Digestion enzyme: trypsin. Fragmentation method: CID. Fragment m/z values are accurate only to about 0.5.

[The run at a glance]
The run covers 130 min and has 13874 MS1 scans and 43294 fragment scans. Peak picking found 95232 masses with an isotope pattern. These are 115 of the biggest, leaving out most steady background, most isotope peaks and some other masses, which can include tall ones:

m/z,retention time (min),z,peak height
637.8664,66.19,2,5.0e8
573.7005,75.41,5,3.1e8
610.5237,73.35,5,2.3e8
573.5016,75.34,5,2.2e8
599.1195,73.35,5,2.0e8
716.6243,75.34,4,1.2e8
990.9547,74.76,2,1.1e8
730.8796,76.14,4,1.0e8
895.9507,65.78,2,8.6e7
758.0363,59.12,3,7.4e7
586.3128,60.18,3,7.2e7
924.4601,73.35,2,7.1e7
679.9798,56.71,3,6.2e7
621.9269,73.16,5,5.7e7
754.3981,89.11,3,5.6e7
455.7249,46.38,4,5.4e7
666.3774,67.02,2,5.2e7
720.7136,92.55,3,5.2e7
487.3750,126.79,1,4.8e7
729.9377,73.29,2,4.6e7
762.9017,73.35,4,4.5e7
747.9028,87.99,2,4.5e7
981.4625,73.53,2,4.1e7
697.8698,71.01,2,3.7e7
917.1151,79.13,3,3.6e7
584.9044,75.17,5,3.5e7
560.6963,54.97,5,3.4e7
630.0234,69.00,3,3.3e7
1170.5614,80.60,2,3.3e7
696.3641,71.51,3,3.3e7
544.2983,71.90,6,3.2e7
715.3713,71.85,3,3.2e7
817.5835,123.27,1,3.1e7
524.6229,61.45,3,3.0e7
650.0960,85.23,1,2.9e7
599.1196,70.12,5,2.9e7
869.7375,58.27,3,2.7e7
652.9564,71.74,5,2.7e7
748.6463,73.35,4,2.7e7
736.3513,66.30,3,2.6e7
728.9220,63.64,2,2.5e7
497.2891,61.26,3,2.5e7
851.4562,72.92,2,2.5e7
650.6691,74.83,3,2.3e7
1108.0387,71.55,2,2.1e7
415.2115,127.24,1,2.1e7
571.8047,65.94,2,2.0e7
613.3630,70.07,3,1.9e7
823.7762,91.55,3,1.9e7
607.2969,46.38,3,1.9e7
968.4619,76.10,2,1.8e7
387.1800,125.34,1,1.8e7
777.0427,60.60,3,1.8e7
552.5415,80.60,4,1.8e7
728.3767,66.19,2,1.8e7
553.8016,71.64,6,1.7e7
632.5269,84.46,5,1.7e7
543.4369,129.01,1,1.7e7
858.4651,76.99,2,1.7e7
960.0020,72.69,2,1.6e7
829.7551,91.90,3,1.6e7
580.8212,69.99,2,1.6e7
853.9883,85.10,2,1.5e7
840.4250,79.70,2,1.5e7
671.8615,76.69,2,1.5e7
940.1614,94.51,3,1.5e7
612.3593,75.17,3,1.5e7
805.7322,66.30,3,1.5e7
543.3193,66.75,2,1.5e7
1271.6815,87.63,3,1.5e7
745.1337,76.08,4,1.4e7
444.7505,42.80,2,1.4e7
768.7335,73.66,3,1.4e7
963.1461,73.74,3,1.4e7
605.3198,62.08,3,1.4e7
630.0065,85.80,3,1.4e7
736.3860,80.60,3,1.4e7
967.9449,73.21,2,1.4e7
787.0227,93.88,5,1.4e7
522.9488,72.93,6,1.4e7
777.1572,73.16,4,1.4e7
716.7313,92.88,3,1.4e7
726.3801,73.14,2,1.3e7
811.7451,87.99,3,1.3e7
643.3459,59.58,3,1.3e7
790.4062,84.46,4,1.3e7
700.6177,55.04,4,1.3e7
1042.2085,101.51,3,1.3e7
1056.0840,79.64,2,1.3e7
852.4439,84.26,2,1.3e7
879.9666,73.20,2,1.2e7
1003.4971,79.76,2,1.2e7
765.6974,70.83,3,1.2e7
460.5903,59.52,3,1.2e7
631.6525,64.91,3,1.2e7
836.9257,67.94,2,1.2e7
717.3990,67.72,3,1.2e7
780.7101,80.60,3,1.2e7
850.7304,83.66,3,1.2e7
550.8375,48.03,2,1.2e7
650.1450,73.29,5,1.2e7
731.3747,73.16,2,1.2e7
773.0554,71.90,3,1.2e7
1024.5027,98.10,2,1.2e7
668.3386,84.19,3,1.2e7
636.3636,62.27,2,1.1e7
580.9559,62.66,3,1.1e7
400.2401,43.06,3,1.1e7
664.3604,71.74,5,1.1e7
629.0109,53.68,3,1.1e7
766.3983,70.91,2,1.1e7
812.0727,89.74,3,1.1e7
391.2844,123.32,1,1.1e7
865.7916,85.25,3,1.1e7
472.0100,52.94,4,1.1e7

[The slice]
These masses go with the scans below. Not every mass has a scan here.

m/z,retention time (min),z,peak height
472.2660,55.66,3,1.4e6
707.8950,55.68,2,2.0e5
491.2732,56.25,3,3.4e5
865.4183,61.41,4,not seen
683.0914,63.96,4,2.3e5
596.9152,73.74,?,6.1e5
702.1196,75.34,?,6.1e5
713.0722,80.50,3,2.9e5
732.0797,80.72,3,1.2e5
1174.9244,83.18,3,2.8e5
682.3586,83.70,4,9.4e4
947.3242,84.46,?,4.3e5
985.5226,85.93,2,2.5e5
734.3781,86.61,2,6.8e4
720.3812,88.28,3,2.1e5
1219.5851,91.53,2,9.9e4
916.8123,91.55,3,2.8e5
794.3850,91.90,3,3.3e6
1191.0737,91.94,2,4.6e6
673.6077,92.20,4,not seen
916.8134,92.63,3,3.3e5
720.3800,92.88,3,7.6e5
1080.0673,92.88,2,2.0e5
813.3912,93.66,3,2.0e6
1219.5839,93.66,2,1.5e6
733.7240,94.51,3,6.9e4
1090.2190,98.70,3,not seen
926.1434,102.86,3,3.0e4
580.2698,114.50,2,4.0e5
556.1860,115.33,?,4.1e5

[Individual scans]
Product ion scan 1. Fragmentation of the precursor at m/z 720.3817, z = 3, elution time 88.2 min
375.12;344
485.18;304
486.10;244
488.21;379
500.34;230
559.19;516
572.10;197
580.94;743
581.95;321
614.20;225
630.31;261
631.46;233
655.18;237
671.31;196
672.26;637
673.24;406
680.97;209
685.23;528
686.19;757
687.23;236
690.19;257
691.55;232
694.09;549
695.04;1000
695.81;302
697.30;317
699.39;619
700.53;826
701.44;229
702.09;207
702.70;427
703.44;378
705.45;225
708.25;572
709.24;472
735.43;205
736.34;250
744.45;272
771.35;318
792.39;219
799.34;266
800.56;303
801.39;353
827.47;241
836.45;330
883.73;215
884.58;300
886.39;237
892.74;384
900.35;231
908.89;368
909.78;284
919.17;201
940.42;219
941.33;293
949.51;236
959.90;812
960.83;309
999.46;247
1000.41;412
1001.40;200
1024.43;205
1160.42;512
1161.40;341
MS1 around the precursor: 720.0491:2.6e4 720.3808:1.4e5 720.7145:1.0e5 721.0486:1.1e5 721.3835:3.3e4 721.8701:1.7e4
Explained peaks:
* 375.12 = y3
* 488.21 = y4
* 559.19 = y5
* 672.26 = y6
* 771.35 = y7
* 886.39 = y8
* 1000.41 = y9
* 1160.42 = y10
* 580.94 = y10 2+
* 630.31 = y11 2+
* 680.97 = y12 2+
* 799.34 = b6
* 900.35 = b7
* 999.46 = b8
* 695.04 = b11 2+
* 744.45 = b12 2+
* 836.45 = b14 2+
* 892.74 = b15 2+
* 949.51 = b16 2+
* 735.43 = b12-H2O 2+
* 827.47 = b14-H2O 2+
* 940.42 = b16-H2O 2+
* 1001.40 = y9 iso1
* 1161.40 = y10 iso1
Call: IEKELE(+57.02)TVC(+57.02)NDVLALLDK [25%]; or (+57.02)-IEKELETVC(+57.02)NDVLALLDK [15%]; or IE(+57.02)KELETVC(+57.02)NDVLALLDK [10%]; or IEKE(+57.02)LETVC(+57.02)NDVLALLDK [10%]; or other [40%]

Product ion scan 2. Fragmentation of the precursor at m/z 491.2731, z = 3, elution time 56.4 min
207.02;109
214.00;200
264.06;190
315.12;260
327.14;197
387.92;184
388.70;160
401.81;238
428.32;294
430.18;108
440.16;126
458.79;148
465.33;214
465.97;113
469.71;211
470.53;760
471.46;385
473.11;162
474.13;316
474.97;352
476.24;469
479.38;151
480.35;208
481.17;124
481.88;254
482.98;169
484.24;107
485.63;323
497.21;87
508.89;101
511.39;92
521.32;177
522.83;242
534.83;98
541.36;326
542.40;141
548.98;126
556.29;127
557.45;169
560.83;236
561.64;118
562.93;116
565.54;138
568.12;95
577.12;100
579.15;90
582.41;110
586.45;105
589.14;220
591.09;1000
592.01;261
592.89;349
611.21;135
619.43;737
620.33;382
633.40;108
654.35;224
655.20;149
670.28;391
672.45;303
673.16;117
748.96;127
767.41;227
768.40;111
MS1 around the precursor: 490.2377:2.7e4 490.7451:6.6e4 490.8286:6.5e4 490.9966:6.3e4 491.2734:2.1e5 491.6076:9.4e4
Explained peaks:
* 315.12 = y3
* 428.32 = y4
* 556.29 = y5
* 670.28 = y6
* 619.43 = y10 2+
* 401.81 = b6 2+
* 458.79 = b7 2+
* 522.83 = b8 2+
* 579.15 = b9 2+
* 207.02 = a2
* 485.63 = p-H2O 3+
Call: AYFH(+57.02)LLNQIAPK [20%]; or (+57.02)-AYFHLLNQIAPK [15%]; or other [65%]

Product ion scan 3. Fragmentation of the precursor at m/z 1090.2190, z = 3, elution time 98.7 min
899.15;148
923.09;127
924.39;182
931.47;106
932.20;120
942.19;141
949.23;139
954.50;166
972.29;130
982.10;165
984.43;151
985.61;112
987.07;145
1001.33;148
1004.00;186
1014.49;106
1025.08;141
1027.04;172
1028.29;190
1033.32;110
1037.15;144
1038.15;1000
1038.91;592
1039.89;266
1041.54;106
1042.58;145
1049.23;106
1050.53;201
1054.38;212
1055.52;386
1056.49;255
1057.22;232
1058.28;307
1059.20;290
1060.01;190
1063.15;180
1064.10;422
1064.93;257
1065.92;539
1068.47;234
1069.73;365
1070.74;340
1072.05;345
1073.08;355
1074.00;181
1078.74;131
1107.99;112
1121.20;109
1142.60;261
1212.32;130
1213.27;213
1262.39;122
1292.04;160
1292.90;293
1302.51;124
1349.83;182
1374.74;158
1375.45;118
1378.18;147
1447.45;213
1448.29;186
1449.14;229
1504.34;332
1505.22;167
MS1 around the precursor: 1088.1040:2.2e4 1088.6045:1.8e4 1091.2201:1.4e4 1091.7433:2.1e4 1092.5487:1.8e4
Explained peaks: -
Call: no reliable match

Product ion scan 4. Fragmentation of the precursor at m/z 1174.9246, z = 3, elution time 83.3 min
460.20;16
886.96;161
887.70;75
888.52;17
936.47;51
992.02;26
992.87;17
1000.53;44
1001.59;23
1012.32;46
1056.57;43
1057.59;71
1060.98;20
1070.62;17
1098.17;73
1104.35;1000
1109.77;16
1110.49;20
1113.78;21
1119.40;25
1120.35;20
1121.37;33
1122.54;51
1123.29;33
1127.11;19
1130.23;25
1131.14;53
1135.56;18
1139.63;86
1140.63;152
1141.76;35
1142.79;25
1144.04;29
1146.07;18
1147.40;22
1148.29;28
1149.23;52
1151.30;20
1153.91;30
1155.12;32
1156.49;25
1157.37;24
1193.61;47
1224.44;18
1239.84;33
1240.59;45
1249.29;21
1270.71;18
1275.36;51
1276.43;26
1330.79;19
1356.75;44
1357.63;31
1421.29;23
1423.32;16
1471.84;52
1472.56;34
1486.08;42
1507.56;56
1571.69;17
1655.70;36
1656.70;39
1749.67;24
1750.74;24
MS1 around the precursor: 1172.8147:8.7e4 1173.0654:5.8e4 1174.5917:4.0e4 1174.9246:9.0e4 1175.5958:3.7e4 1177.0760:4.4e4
Explained peaks:
* 886.96 = y16 2+
* 936.47 = y17 2+
* 1000.53 = y18 2+
* 1239.84 = y22 2+
* 1275.36 = y23 2+
* 1356.75 = y24 2+
* 1421.29 = y25 2+
* 1471.84 = y26 2+
* 1507.56 = y27 2+
* 1104.35 = y30 3+
Call: VLPAQATEYAFAFIQVPQDEDARTDAVDSVVR via the M+1 peak [85%]; or other [15%]

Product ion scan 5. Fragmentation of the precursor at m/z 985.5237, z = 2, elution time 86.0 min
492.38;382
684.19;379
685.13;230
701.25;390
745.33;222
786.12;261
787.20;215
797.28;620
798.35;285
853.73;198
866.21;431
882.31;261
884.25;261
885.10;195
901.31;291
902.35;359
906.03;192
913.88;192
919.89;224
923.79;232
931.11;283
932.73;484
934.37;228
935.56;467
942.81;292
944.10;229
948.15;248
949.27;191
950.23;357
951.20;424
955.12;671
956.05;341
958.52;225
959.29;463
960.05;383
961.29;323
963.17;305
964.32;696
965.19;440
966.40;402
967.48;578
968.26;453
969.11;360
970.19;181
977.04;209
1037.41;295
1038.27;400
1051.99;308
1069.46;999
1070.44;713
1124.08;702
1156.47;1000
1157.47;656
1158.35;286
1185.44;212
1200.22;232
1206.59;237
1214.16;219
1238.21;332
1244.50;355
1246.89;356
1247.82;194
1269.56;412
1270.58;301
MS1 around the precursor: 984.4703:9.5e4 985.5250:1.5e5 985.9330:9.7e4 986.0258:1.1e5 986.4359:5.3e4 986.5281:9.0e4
Explained peaks: -
Call: none found

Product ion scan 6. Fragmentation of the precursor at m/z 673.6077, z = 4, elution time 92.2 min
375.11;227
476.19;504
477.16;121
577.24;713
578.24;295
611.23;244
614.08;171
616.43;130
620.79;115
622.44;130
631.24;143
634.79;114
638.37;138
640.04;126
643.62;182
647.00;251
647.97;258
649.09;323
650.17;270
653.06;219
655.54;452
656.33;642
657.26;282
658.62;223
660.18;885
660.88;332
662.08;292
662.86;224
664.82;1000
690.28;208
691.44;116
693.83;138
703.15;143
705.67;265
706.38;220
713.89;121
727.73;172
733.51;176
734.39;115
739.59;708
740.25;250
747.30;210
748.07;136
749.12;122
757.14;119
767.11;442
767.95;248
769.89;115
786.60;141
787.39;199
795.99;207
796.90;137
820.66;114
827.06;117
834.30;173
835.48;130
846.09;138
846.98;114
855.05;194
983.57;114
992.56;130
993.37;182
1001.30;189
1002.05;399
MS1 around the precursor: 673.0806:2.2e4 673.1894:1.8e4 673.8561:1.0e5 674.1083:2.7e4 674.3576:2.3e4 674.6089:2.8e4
Explained peaks:
* 375.11 = y3
* 476.19 = y4
* 577.24 = y5
* 690.28 = y6
* 747.30 = y7
* 834.30 = y8
* 757.14 = b14 2+
* 477.16 = y4 iso1
* 578.24 = y5 iso1
* 691.44 = y6 iso1
Call: LTTPTYGDLNHLVSLTMSGITTSLR [90%]

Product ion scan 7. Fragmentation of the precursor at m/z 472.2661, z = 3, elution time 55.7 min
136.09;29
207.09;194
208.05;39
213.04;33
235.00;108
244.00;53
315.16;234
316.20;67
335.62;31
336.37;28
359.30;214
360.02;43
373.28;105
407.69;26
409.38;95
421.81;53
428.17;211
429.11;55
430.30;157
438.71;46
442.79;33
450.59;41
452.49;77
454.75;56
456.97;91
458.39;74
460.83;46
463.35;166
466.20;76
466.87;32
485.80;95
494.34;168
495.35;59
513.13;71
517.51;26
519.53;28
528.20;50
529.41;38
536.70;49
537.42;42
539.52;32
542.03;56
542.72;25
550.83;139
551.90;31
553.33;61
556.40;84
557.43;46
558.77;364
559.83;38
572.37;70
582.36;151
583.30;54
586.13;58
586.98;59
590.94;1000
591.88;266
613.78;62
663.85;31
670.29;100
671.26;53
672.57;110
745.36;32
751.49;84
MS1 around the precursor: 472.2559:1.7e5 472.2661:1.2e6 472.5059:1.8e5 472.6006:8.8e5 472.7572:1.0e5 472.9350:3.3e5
Explained peaks:
* 244.00 = y2
* 315.16 = y3
* 428.17 = y4
* 556.40 = y5
* 670.29 = y6
* 335.62 = y6 2+
* 590.94 = y10 2+
* 672.57 = y11 2+
* 235.00 = b2
* 745.36 = b6
* 373.28 = b6 2+
* 430.30 = b7 2+
* 494.34 = b8 2+
* 550.83 = b9 2+
* 207.09 = a2
* 136.09 = imm(Y)
* 429.11 = y4 iso1
* 671.26 = y6 iso1
Call: AYFHLLNQIAPK [99%]

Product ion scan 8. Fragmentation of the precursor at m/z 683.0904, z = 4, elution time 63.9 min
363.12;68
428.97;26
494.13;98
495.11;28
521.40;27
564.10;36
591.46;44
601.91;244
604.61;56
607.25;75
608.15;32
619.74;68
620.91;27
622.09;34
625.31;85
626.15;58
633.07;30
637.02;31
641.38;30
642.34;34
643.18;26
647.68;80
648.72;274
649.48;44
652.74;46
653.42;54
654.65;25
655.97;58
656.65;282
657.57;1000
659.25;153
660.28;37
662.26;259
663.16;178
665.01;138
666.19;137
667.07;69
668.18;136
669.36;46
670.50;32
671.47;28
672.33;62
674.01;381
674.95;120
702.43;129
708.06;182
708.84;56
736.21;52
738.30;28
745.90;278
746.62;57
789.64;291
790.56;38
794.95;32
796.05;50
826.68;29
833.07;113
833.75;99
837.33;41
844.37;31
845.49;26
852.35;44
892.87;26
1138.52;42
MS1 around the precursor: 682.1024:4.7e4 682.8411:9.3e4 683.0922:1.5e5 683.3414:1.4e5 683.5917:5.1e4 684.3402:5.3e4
Explained peaks:
* 363.12 = y3
* 494.13 = y4
* 607.25 = y5
* 736.21 = y6
* 837.33 = y7
* 674.01 = b12 2+
* 738.30 = b13 2+
* 794.95 = b14 2+
* 708.06 = b19 3+
* 745.90 = b20 3+
* 789.64 = b21 3+
* 833.07 = b22 3+
* 665.01 = b12-H2O 2+ or b18 3+
* 495.11 = y4 iso1
* 608.15 = y5 iso1
Call: REGLLHSSHISEELTTTTEIMMGR via the M+1 peak [99%]

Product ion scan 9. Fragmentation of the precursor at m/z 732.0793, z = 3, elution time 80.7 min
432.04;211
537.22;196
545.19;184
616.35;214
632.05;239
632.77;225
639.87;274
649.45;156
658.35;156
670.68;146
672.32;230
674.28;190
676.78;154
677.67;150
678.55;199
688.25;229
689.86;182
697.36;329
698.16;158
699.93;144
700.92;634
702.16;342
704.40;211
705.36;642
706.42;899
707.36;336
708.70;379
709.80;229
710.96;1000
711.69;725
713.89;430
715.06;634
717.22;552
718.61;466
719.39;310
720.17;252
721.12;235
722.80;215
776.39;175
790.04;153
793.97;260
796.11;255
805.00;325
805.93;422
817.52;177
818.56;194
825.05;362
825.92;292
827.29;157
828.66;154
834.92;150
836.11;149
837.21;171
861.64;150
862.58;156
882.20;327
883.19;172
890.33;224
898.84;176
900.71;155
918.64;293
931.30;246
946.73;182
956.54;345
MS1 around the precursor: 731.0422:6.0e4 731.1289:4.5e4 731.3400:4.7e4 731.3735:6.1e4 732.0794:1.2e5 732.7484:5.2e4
Explained peaks: -
Call: unknown

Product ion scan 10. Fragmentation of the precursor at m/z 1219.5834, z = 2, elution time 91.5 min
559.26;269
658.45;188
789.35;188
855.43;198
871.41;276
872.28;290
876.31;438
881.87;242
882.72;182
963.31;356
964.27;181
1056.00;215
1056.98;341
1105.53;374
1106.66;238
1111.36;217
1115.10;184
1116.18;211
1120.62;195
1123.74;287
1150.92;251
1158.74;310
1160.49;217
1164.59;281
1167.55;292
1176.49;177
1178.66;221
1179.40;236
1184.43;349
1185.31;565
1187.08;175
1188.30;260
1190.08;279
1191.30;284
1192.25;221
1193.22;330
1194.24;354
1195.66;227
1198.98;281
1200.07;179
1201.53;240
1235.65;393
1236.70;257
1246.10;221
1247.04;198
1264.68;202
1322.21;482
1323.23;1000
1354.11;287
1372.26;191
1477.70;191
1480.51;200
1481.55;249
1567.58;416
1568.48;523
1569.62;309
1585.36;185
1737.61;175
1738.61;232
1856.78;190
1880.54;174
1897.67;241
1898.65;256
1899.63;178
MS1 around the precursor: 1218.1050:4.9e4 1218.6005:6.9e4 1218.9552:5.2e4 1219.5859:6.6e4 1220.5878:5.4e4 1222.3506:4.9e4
Explained peaks:
* 559.26 = y4
* 658.45 = y5
* 789.35 = y6
* 876.31 = y7
* 963.31 = y8
* 1480.51 = y12
* 1567.58 = y13
* 1737.61 = y15
* 1897.67 = y16
* 1105.53 = y19 2+
* 871.41 = b8
* 964.27 = y8 iso1
* 1738.61 = y15 iso1
* 1898.65 = y16 iso1
Call: DLQAIC(+57.02)GLSC(+57.02)DELSSMVLE(+57.02)LK [65%]; or DLQAIC(+57.02)GLSC(+57.02)DELSSMVLELK(+57.02) [5%]; or other [30%]

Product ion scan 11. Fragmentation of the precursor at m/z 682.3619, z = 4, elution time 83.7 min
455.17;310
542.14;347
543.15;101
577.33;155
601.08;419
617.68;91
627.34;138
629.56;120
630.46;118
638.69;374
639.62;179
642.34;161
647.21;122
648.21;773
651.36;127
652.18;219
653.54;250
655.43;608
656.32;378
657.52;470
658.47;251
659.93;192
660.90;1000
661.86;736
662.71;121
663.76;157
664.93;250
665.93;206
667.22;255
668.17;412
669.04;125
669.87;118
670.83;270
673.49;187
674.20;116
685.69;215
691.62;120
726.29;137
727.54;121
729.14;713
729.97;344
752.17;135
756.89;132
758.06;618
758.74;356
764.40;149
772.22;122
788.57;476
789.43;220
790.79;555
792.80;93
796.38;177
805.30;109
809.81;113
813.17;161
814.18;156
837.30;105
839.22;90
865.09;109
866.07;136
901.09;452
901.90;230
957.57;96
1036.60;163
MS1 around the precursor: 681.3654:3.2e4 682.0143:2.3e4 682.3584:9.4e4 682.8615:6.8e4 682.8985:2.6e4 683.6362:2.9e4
Explained peaks:
* 455.17 = y4
* 542.14 = y5
* 655.43 = y6
* 726.29 = y7
* 813.17 = y8
* 788.57 = b16 2+
* 901.09 = b19 2+
* 957.57 = b20 2+
* 638.69 = b20 3+
* 729.14 = b23 3+
* 651.36 = b7-H2O
* 543.15 = y5 iso1
Call: KVADALANAAGHLDDLPGALSALSDLHA [90%]

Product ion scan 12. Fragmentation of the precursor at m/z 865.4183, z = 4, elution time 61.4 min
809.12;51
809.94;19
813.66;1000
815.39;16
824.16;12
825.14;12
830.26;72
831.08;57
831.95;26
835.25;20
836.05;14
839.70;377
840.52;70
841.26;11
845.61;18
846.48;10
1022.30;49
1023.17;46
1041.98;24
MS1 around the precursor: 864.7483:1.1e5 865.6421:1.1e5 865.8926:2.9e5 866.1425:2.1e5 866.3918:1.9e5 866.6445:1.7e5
Explained peaks: -
Call: no confident match

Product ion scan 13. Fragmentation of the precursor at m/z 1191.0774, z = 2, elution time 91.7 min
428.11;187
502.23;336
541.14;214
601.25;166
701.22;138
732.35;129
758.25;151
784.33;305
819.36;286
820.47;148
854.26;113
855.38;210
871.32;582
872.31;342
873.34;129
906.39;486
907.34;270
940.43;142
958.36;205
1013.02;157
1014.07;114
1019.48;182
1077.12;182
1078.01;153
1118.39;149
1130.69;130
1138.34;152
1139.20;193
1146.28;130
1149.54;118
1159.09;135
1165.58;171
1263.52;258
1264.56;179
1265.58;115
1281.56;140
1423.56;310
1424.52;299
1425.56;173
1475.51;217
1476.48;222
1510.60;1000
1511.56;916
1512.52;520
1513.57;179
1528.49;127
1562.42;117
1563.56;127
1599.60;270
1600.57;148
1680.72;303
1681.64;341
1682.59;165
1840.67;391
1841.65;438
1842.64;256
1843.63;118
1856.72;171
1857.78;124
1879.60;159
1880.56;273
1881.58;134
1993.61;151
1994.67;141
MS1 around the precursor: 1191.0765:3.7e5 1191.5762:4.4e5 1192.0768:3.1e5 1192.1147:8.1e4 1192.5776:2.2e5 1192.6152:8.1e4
Explained peaks:
* 502.23 = y4
* 601.25 = y5
* 732.35 = y6
* 819.36 = y7
* 906.39 = y8
* 1019.48 = y9
* 1263.52 = y11
* 1423.56 = y12
* 1510.60 = y13
* 1680.72 = y15
* 1840.67 = y16
* 1013.02 = y18 2+
* 1077.12 = y19 2+
* 428.11 = b4
* 541.14 = b5
* 701.22 = b6
* 758.25 = b7
* 871.32 = b8
* 958.36 = b9
* 1118.39 = b10
* 1475.51 = b13
* 1879.60 = b17
* 854.26 = b8-NH3
* 940.43 = b9-H2O
* 820.47 = y7 iso1
* 872.31 = b8 iso1
* 907.34 = y8 iso1
* 1264.56 = y11 iso1
* 1424.52 = y12 iso1
* 1476.48 = b13 iso1
* 1511.56 = y13 iso1
* 1681.64 = y15 iso1
* 1841.65 = y16 iso1
Call: DLQAIC(+57.02)GLSC(+57.02)DELSSMVLELK [99%]

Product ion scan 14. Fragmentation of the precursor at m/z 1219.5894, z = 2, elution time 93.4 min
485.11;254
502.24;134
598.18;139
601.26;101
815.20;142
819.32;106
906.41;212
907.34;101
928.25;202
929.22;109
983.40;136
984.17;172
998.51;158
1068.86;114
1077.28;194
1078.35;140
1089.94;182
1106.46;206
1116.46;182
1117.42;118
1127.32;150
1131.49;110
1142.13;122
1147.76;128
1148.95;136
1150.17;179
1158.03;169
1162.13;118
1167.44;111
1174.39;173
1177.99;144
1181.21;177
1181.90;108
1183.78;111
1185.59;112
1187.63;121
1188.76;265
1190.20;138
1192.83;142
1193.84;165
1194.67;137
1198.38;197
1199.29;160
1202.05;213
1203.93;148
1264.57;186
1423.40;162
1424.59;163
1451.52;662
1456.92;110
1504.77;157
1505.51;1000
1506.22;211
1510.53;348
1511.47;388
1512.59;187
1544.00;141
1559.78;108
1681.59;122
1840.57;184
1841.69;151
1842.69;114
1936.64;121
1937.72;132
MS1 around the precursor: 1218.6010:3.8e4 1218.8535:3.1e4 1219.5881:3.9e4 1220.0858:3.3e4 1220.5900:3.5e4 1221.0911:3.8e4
Against scan 13, the neutral mass is about 57.02 Da heavier. The peaks in common include that scan's y4, y5, y7, y8, y12, y13 and y16. Shifted by that mass: that scan's b4 to 485.11, b5 to 598.18, b7 to 815.20, b8 to 928.25, b17 to 1936.64.
Explained peaks:
* 502.24 = y4
* 601.26 = y5
* 819.32 = y7
* 906.41 = y8
* 1423.40 = y12
* 1510.53 = y13
* 1840.57 = y16
* 485.11 = b4
* 598.18 = b5
* 815.20 = b7
* 928.25 = b8
* 1936.64 = b17
* 1131.49 = y10-NH3
* 998.51 = b9-NH3
* 907.34 = y8 iso1
* 929.22 = b8 iso1
* 1424.59 = y12 iso1
* 1511.47 = y13 iso1
* 1841.69 = y16 iso1
* 1937.72 = b17 iso1
Call: (+57.02)-DLQAIC(+57.02)GLSC(+57.02)DELSSMVLELK [70%]; or other [30%]

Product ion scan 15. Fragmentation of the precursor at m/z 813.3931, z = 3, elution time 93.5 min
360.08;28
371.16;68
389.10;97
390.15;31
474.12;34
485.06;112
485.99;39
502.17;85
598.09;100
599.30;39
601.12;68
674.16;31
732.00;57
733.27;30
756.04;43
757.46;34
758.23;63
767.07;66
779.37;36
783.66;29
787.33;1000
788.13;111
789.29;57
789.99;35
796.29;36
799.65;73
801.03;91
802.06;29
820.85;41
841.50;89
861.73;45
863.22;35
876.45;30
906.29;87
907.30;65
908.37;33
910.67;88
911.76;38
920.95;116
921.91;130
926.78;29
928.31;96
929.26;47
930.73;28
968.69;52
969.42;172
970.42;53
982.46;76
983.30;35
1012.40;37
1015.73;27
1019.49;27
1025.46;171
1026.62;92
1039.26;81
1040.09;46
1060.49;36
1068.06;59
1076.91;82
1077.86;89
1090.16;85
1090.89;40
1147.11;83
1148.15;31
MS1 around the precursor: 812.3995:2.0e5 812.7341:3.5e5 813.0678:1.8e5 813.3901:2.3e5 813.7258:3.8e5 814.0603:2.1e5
Relative to scan 13, the neutral mass is about 57.02 Da heavier. Recurring here: scan 13's y4, y8, y9 and y19 2+. Shifted by that mass: scan 13's b4 to 485.06, b5 to 598.09, b6 to 758.23, b8 to 928.31.
Explained peaks:
* 389.10 = y3
* 502.17 = y4
* 906.29 = y8
* 1019.49 = y9
* 920.95 = y16 2+
* 1076.91 = y19 2+
* 485.06 = b4
* 598.09 = b5
* 758.23 = b6
* 928.31 = b8
* 1025.46 = b18 2+
* 1090.16 = b19 2+
* 787.33 = a7
* 390.15 = y3 iso1
* 485.99 = b4 iso1
* 907.30 = y8 iso1
* 929.26 = b8 iso1
Call: (+57.02)-DLQAIC(+57.02)GLSC(+57.02)DELSSMVLELK [65%]; or D(+57.02)LQAIC(+57.02)GLSC(+57.02)DELSSMVLELK [5%]; or other [30%]

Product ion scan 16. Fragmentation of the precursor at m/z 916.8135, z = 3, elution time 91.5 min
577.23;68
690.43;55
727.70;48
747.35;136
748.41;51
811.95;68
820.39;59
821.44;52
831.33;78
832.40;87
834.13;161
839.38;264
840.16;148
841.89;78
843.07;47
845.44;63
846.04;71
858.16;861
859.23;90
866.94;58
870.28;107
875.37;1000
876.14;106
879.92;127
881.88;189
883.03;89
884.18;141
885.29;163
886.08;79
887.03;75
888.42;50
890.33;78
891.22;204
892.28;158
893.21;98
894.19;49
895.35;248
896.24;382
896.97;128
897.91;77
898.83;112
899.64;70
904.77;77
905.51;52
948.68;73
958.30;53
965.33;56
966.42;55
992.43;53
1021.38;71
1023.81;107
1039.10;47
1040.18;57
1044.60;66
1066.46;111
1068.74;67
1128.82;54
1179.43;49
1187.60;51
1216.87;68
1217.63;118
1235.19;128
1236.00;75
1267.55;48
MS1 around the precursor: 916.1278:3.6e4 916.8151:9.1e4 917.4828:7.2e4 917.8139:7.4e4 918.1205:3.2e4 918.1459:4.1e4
Explained peaks:
* 577.23 = y5
* 690.43 = y6
* 747.35 = y7
* 965.33 = y9
* 1066.46 = y10
* 1179.43 = y11
* 1267.55 = y23 2+
* 841.89 = b15 2+
* 1187.60 = b22 2+
* 831.33 = b8-H2O
* 748.41 = y7 iso1
Call: LTTPTYGDLNH(+57.02)LVSLTMSGITTSLR [35%]; or other [65%]

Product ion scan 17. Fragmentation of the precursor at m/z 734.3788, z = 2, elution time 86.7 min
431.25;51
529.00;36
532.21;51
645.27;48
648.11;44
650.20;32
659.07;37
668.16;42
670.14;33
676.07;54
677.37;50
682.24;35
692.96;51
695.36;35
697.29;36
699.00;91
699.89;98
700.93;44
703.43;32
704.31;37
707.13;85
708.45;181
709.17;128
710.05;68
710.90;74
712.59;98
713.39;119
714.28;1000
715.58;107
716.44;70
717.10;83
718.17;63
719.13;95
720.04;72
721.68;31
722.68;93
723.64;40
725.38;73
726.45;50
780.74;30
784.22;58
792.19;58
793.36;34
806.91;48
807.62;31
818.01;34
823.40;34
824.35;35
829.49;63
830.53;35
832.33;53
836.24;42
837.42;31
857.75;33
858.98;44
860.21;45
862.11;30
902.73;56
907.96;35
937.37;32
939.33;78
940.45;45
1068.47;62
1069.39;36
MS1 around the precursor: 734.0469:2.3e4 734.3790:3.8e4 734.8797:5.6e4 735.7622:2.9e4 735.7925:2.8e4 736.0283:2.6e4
Explained peaks:
* 532.21 = y5
* 645.27 = y6
* 939.33 = y8
* 1068.47 = y9
* 529.00 = b4
* 676.07 = b5
* 659.07 = b5-NH3
* 940.45 = y8 iso1
* 1069.39 = y9 iso1
Call: (+57.02)-DNLEFFLTNLGK [35%]; or other [65%]

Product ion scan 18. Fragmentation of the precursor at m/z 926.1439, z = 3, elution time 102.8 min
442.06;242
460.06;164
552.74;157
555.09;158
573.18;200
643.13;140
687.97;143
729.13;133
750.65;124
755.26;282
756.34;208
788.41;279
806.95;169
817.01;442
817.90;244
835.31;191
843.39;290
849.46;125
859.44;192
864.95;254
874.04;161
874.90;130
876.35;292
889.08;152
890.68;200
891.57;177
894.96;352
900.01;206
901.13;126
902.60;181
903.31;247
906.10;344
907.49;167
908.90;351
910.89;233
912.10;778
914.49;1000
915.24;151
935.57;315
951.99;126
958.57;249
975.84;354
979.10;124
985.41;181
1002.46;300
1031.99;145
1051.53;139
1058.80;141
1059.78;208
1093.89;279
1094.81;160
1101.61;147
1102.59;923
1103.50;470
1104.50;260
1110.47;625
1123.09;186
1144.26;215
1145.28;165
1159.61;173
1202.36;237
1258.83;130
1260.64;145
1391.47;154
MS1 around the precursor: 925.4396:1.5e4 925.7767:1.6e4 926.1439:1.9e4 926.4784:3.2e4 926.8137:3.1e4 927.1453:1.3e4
Explained peaks: -
Call: no reliable match

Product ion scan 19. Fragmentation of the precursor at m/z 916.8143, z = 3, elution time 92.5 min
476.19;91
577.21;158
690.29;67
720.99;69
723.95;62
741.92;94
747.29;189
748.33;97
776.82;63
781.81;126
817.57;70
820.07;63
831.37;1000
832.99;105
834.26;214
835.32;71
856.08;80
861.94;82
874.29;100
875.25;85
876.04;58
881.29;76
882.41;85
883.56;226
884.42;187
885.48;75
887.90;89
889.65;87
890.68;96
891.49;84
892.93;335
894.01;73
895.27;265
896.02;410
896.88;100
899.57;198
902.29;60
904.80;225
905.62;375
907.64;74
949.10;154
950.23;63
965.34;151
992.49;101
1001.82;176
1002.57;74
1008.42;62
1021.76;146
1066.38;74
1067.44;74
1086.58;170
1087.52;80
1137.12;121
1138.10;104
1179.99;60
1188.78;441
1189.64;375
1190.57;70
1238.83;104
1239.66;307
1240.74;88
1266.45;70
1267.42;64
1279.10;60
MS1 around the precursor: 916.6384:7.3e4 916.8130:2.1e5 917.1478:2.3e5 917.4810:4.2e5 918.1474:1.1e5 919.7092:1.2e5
Explained peaks:
* 476.19 = y4
* 577.21 = y5
* 690.29 = y6
* 747.29 = y7
* 834.26 = y8
* 965.34 = y9
* 1066.38 = y10
* 1266.45 = y12
* 1188.78 = y22 2+
* 1238.83 = y23 2+
* 741.92 = b13 2+
* 892.93 = b16 2+
* 1001.82 = b18 2+
* 1086.58 = b20 2+
* 1137.12 = b21 2+
* 832.99 = b15-H2O 2+
* 883.56 = b16-H2O 2+
* 949.10 = b17-H2O 2+
* 992.49 = b18-H2O 2+
* 748.33 = y7 iso1
* 835.32 = y8 iso1
* 1267.42 = y12 iso1
Call: (+57.02)-LTTPTYGDLNHLVSLTMSGITTSLR [30%]; or LTTPTYGDLNH(+57.02)LVSLTMSGITTSLR [25%]; or other [45%]

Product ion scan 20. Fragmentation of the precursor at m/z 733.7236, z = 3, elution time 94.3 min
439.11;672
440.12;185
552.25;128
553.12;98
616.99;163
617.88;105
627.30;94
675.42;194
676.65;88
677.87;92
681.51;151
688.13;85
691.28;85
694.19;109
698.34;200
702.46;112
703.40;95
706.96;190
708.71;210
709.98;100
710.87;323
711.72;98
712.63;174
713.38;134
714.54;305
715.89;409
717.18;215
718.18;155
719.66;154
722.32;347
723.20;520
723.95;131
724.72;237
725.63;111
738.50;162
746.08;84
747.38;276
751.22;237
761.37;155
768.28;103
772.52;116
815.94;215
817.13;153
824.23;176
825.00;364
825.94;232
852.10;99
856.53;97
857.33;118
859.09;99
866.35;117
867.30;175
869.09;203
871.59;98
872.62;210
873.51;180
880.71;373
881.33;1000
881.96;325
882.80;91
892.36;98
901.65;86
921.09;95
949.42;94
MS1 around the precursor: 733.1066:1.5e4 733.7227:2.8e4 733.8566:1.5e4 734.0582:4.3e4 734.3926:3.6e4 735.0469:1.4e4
Explained peaks: -
Call: unidentified

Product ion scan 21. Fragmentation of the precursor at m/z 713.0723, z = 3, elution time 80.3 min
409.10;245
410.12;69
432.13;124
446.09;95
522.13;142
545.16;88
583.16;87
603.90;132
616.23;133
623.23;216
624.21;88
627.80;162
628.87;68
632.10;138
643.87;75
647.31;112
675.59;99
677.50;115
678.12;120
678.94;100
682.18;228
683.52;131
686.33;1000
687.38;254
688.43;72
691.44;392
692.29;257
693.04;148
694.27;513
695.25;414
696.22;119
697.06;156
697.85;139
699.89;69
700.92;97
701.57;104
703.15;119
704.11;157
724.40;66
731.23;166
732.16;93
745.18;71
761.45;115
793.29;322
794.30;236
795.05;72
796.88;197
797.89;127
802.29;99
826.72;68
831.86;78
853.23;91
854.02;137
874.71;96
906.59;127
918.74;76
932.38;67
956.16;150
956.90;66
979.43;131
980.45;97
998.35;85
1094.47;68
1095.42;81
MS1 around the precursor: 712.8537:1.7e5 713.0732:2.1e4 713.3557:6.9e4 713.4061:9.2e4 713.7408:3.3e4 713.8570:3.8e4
Explained peaks:
* 432.13 = y3
* 545.16 = y4
* 616.23 = y5
* 956.16 = y16 2+
* 793.29 = b7
* 603.90 = b11 2+
* 697.06 = b12 2+
* 761.45 = b13 2+
* 796.88 = b14 2+
Call: LIIDKLPTQLAWEALEQR [99%]

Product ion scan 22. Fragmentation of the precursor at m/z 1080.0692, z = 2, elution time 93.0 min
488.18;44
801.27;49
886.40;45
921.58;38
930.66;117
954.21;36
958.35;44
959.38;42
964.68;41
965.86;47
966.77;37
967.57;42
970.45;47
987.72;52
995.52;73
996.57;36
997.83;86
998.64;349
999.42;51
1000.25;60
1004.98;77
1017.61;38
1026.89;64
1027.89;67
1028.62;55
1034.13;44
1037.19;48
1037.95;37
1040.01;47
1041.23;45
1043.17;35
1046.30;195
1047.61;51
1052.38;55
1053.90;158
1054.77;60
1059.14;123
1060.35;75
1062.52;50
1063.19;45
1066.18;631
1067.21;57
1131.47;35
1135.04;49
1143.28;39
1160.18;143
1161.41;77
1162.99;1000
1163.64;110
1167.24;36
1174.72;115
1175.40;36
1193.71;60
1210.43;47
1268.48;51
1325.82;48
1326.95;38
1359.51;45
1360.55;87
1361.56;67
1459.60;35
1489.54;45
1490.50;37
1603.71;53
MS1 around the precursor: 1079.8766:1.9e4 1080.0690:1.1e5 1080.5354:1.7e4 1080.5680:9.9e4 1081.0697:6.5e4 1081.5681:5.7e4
Explained peaks:
* 488.18 = y4
* 886.40 = y8
* 1000.25 = y9
* 1160.18 = y10
* 1360.55 = y12
* 1489.54 = y13
* 930.66 = y16 2+
* 1143.28 = y10-NH3
* 997.83 = b17-H2O 2+
* 1361.56 = y12 iso1
* 1490.50 = y13 iso1
Call: (+57.02)-IEKELETVC(+57.02)NDVLALLDK [35%]; or other [65%]

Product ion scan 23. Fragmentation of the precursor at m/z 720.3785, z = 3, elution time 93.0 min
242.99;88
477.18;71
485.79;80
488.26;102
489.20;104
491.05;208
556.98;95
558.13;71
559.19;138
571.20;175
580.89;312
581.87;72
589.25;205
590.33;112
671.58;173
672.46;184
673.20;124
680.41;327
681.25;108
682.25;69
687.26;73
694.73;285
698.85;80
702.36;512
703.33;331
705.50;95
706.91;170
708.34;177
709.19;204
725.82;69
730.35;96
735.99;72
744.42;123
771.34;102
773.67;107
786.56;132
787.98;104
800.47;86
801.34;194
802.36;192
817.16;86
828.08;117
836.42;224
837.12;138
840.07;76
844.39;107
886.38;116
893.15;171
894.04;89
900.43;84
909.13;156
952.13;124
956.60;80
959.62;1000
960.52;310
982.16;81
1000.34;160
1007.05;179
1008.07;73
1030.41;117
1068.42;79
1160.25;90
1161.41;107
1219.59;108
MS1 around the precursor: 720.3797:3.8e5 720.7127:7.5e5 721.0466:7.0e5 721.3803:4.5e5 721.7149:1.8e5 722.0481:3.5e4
Explained peaks:
* 488.26 = y4
* 559.19 = y5
* 672.46 = y6
* 771.34 = y7
* 886.38 = y8
* 1000.34 = y9
* 580.89 = y10 2+
* 680.41 = y12 2+
* 556.98 = b4
* 900.43 = b7
* 694.73 = b11 2+
* 744.42 = b12 2+
* 836.42 = b14 2+
* 893.15 = b15 2+
* 1007.05 = b17 2+
Call: (+57.02)-IEKELETVC(+57.02)NDVLALLDK [45%]; or IEKE(+57.02)LETVC(+57.02)NDVLALLDK [10%]; or IEKELE(+57.02)TVC(+57.02)NDVLALLDK [10%]; or IEK(+57.02)ELETVC(+57.02)NDVLALLDK [5%]; or other [30%]

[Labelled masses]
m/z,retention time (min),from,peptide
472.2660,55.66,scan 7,AYFHLLNQIAPK
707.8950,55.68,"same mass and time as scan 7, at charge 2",AYFHLLNQIAPK
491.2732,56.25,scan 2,AYFH(+57.02)LLNQIAPK (only a guess)
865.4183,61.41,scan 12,unlabelled
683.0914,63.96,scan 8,REGLLHSSHISEELTTTTEIMMGR via the M+1 peak
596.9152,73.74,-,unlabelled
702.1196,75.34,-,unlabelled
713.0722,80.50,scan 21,LIIDKLPTQLAWEALEQR
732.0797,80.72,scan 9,unlabelled
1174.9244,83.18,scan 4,VLPAQATEYAFAFIQVPQDEDARTDAVDSVVR via the M+1 peak
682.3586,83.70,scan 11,KVADALANAAGHLDDLPGALSALSDLHA
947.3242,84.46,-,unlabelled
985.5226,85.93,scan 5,unlabelled
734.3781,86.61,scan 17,(+57.02)-DNLEFFLTNLGK (only a guess)
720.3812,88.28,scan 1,IEKELE(+57.02)TVC(+57.02)NDVLALLDK (only a guess)
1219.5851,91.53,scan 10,DLQAIC(+57.02)GLSC(+57.02)DELSSMVLE(+57.02)LK (uncertain)
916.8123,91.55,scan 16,LTTPTYGDLNH(+57.02)LVSLTMSGITTSLR (only a guess)
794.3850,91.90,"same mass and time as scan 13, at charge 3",DLQAIC(+57.02)GLSC(+57.02)DELSSMVLELK
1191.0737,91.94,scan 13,DLQAIC(+57.02)GLSC(+57.02)DELSSMVLELK
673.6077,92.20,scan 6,LTTPTYGDLNHLVSLTMSGITTSLR
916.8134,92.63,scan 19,(+57.02)-LTTPTYGDLNHLVSLTMSGITTSLR (only a guess)
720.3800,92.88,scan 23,(+57.02)-IEKELETVC(+57.02)NDVLALLDK (only a guess)
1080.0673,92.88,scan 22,(+57.02)-IEKELETVC(+57.02)NDVLALLDK (only a guess)
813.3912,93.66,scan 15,(+57.02)-DLQAIC(+57.02)GLSC(+57.02)DELSSMVLELK (uncertain)
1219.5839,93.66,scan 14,(+57.02)-DLQAIC(+57.02)GLSC(+57.02)DELSSMVLELK (uncertain)
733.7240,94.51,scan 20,unlabelled
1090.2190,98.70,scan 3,unlabelled
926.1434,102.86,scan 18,unlabelled
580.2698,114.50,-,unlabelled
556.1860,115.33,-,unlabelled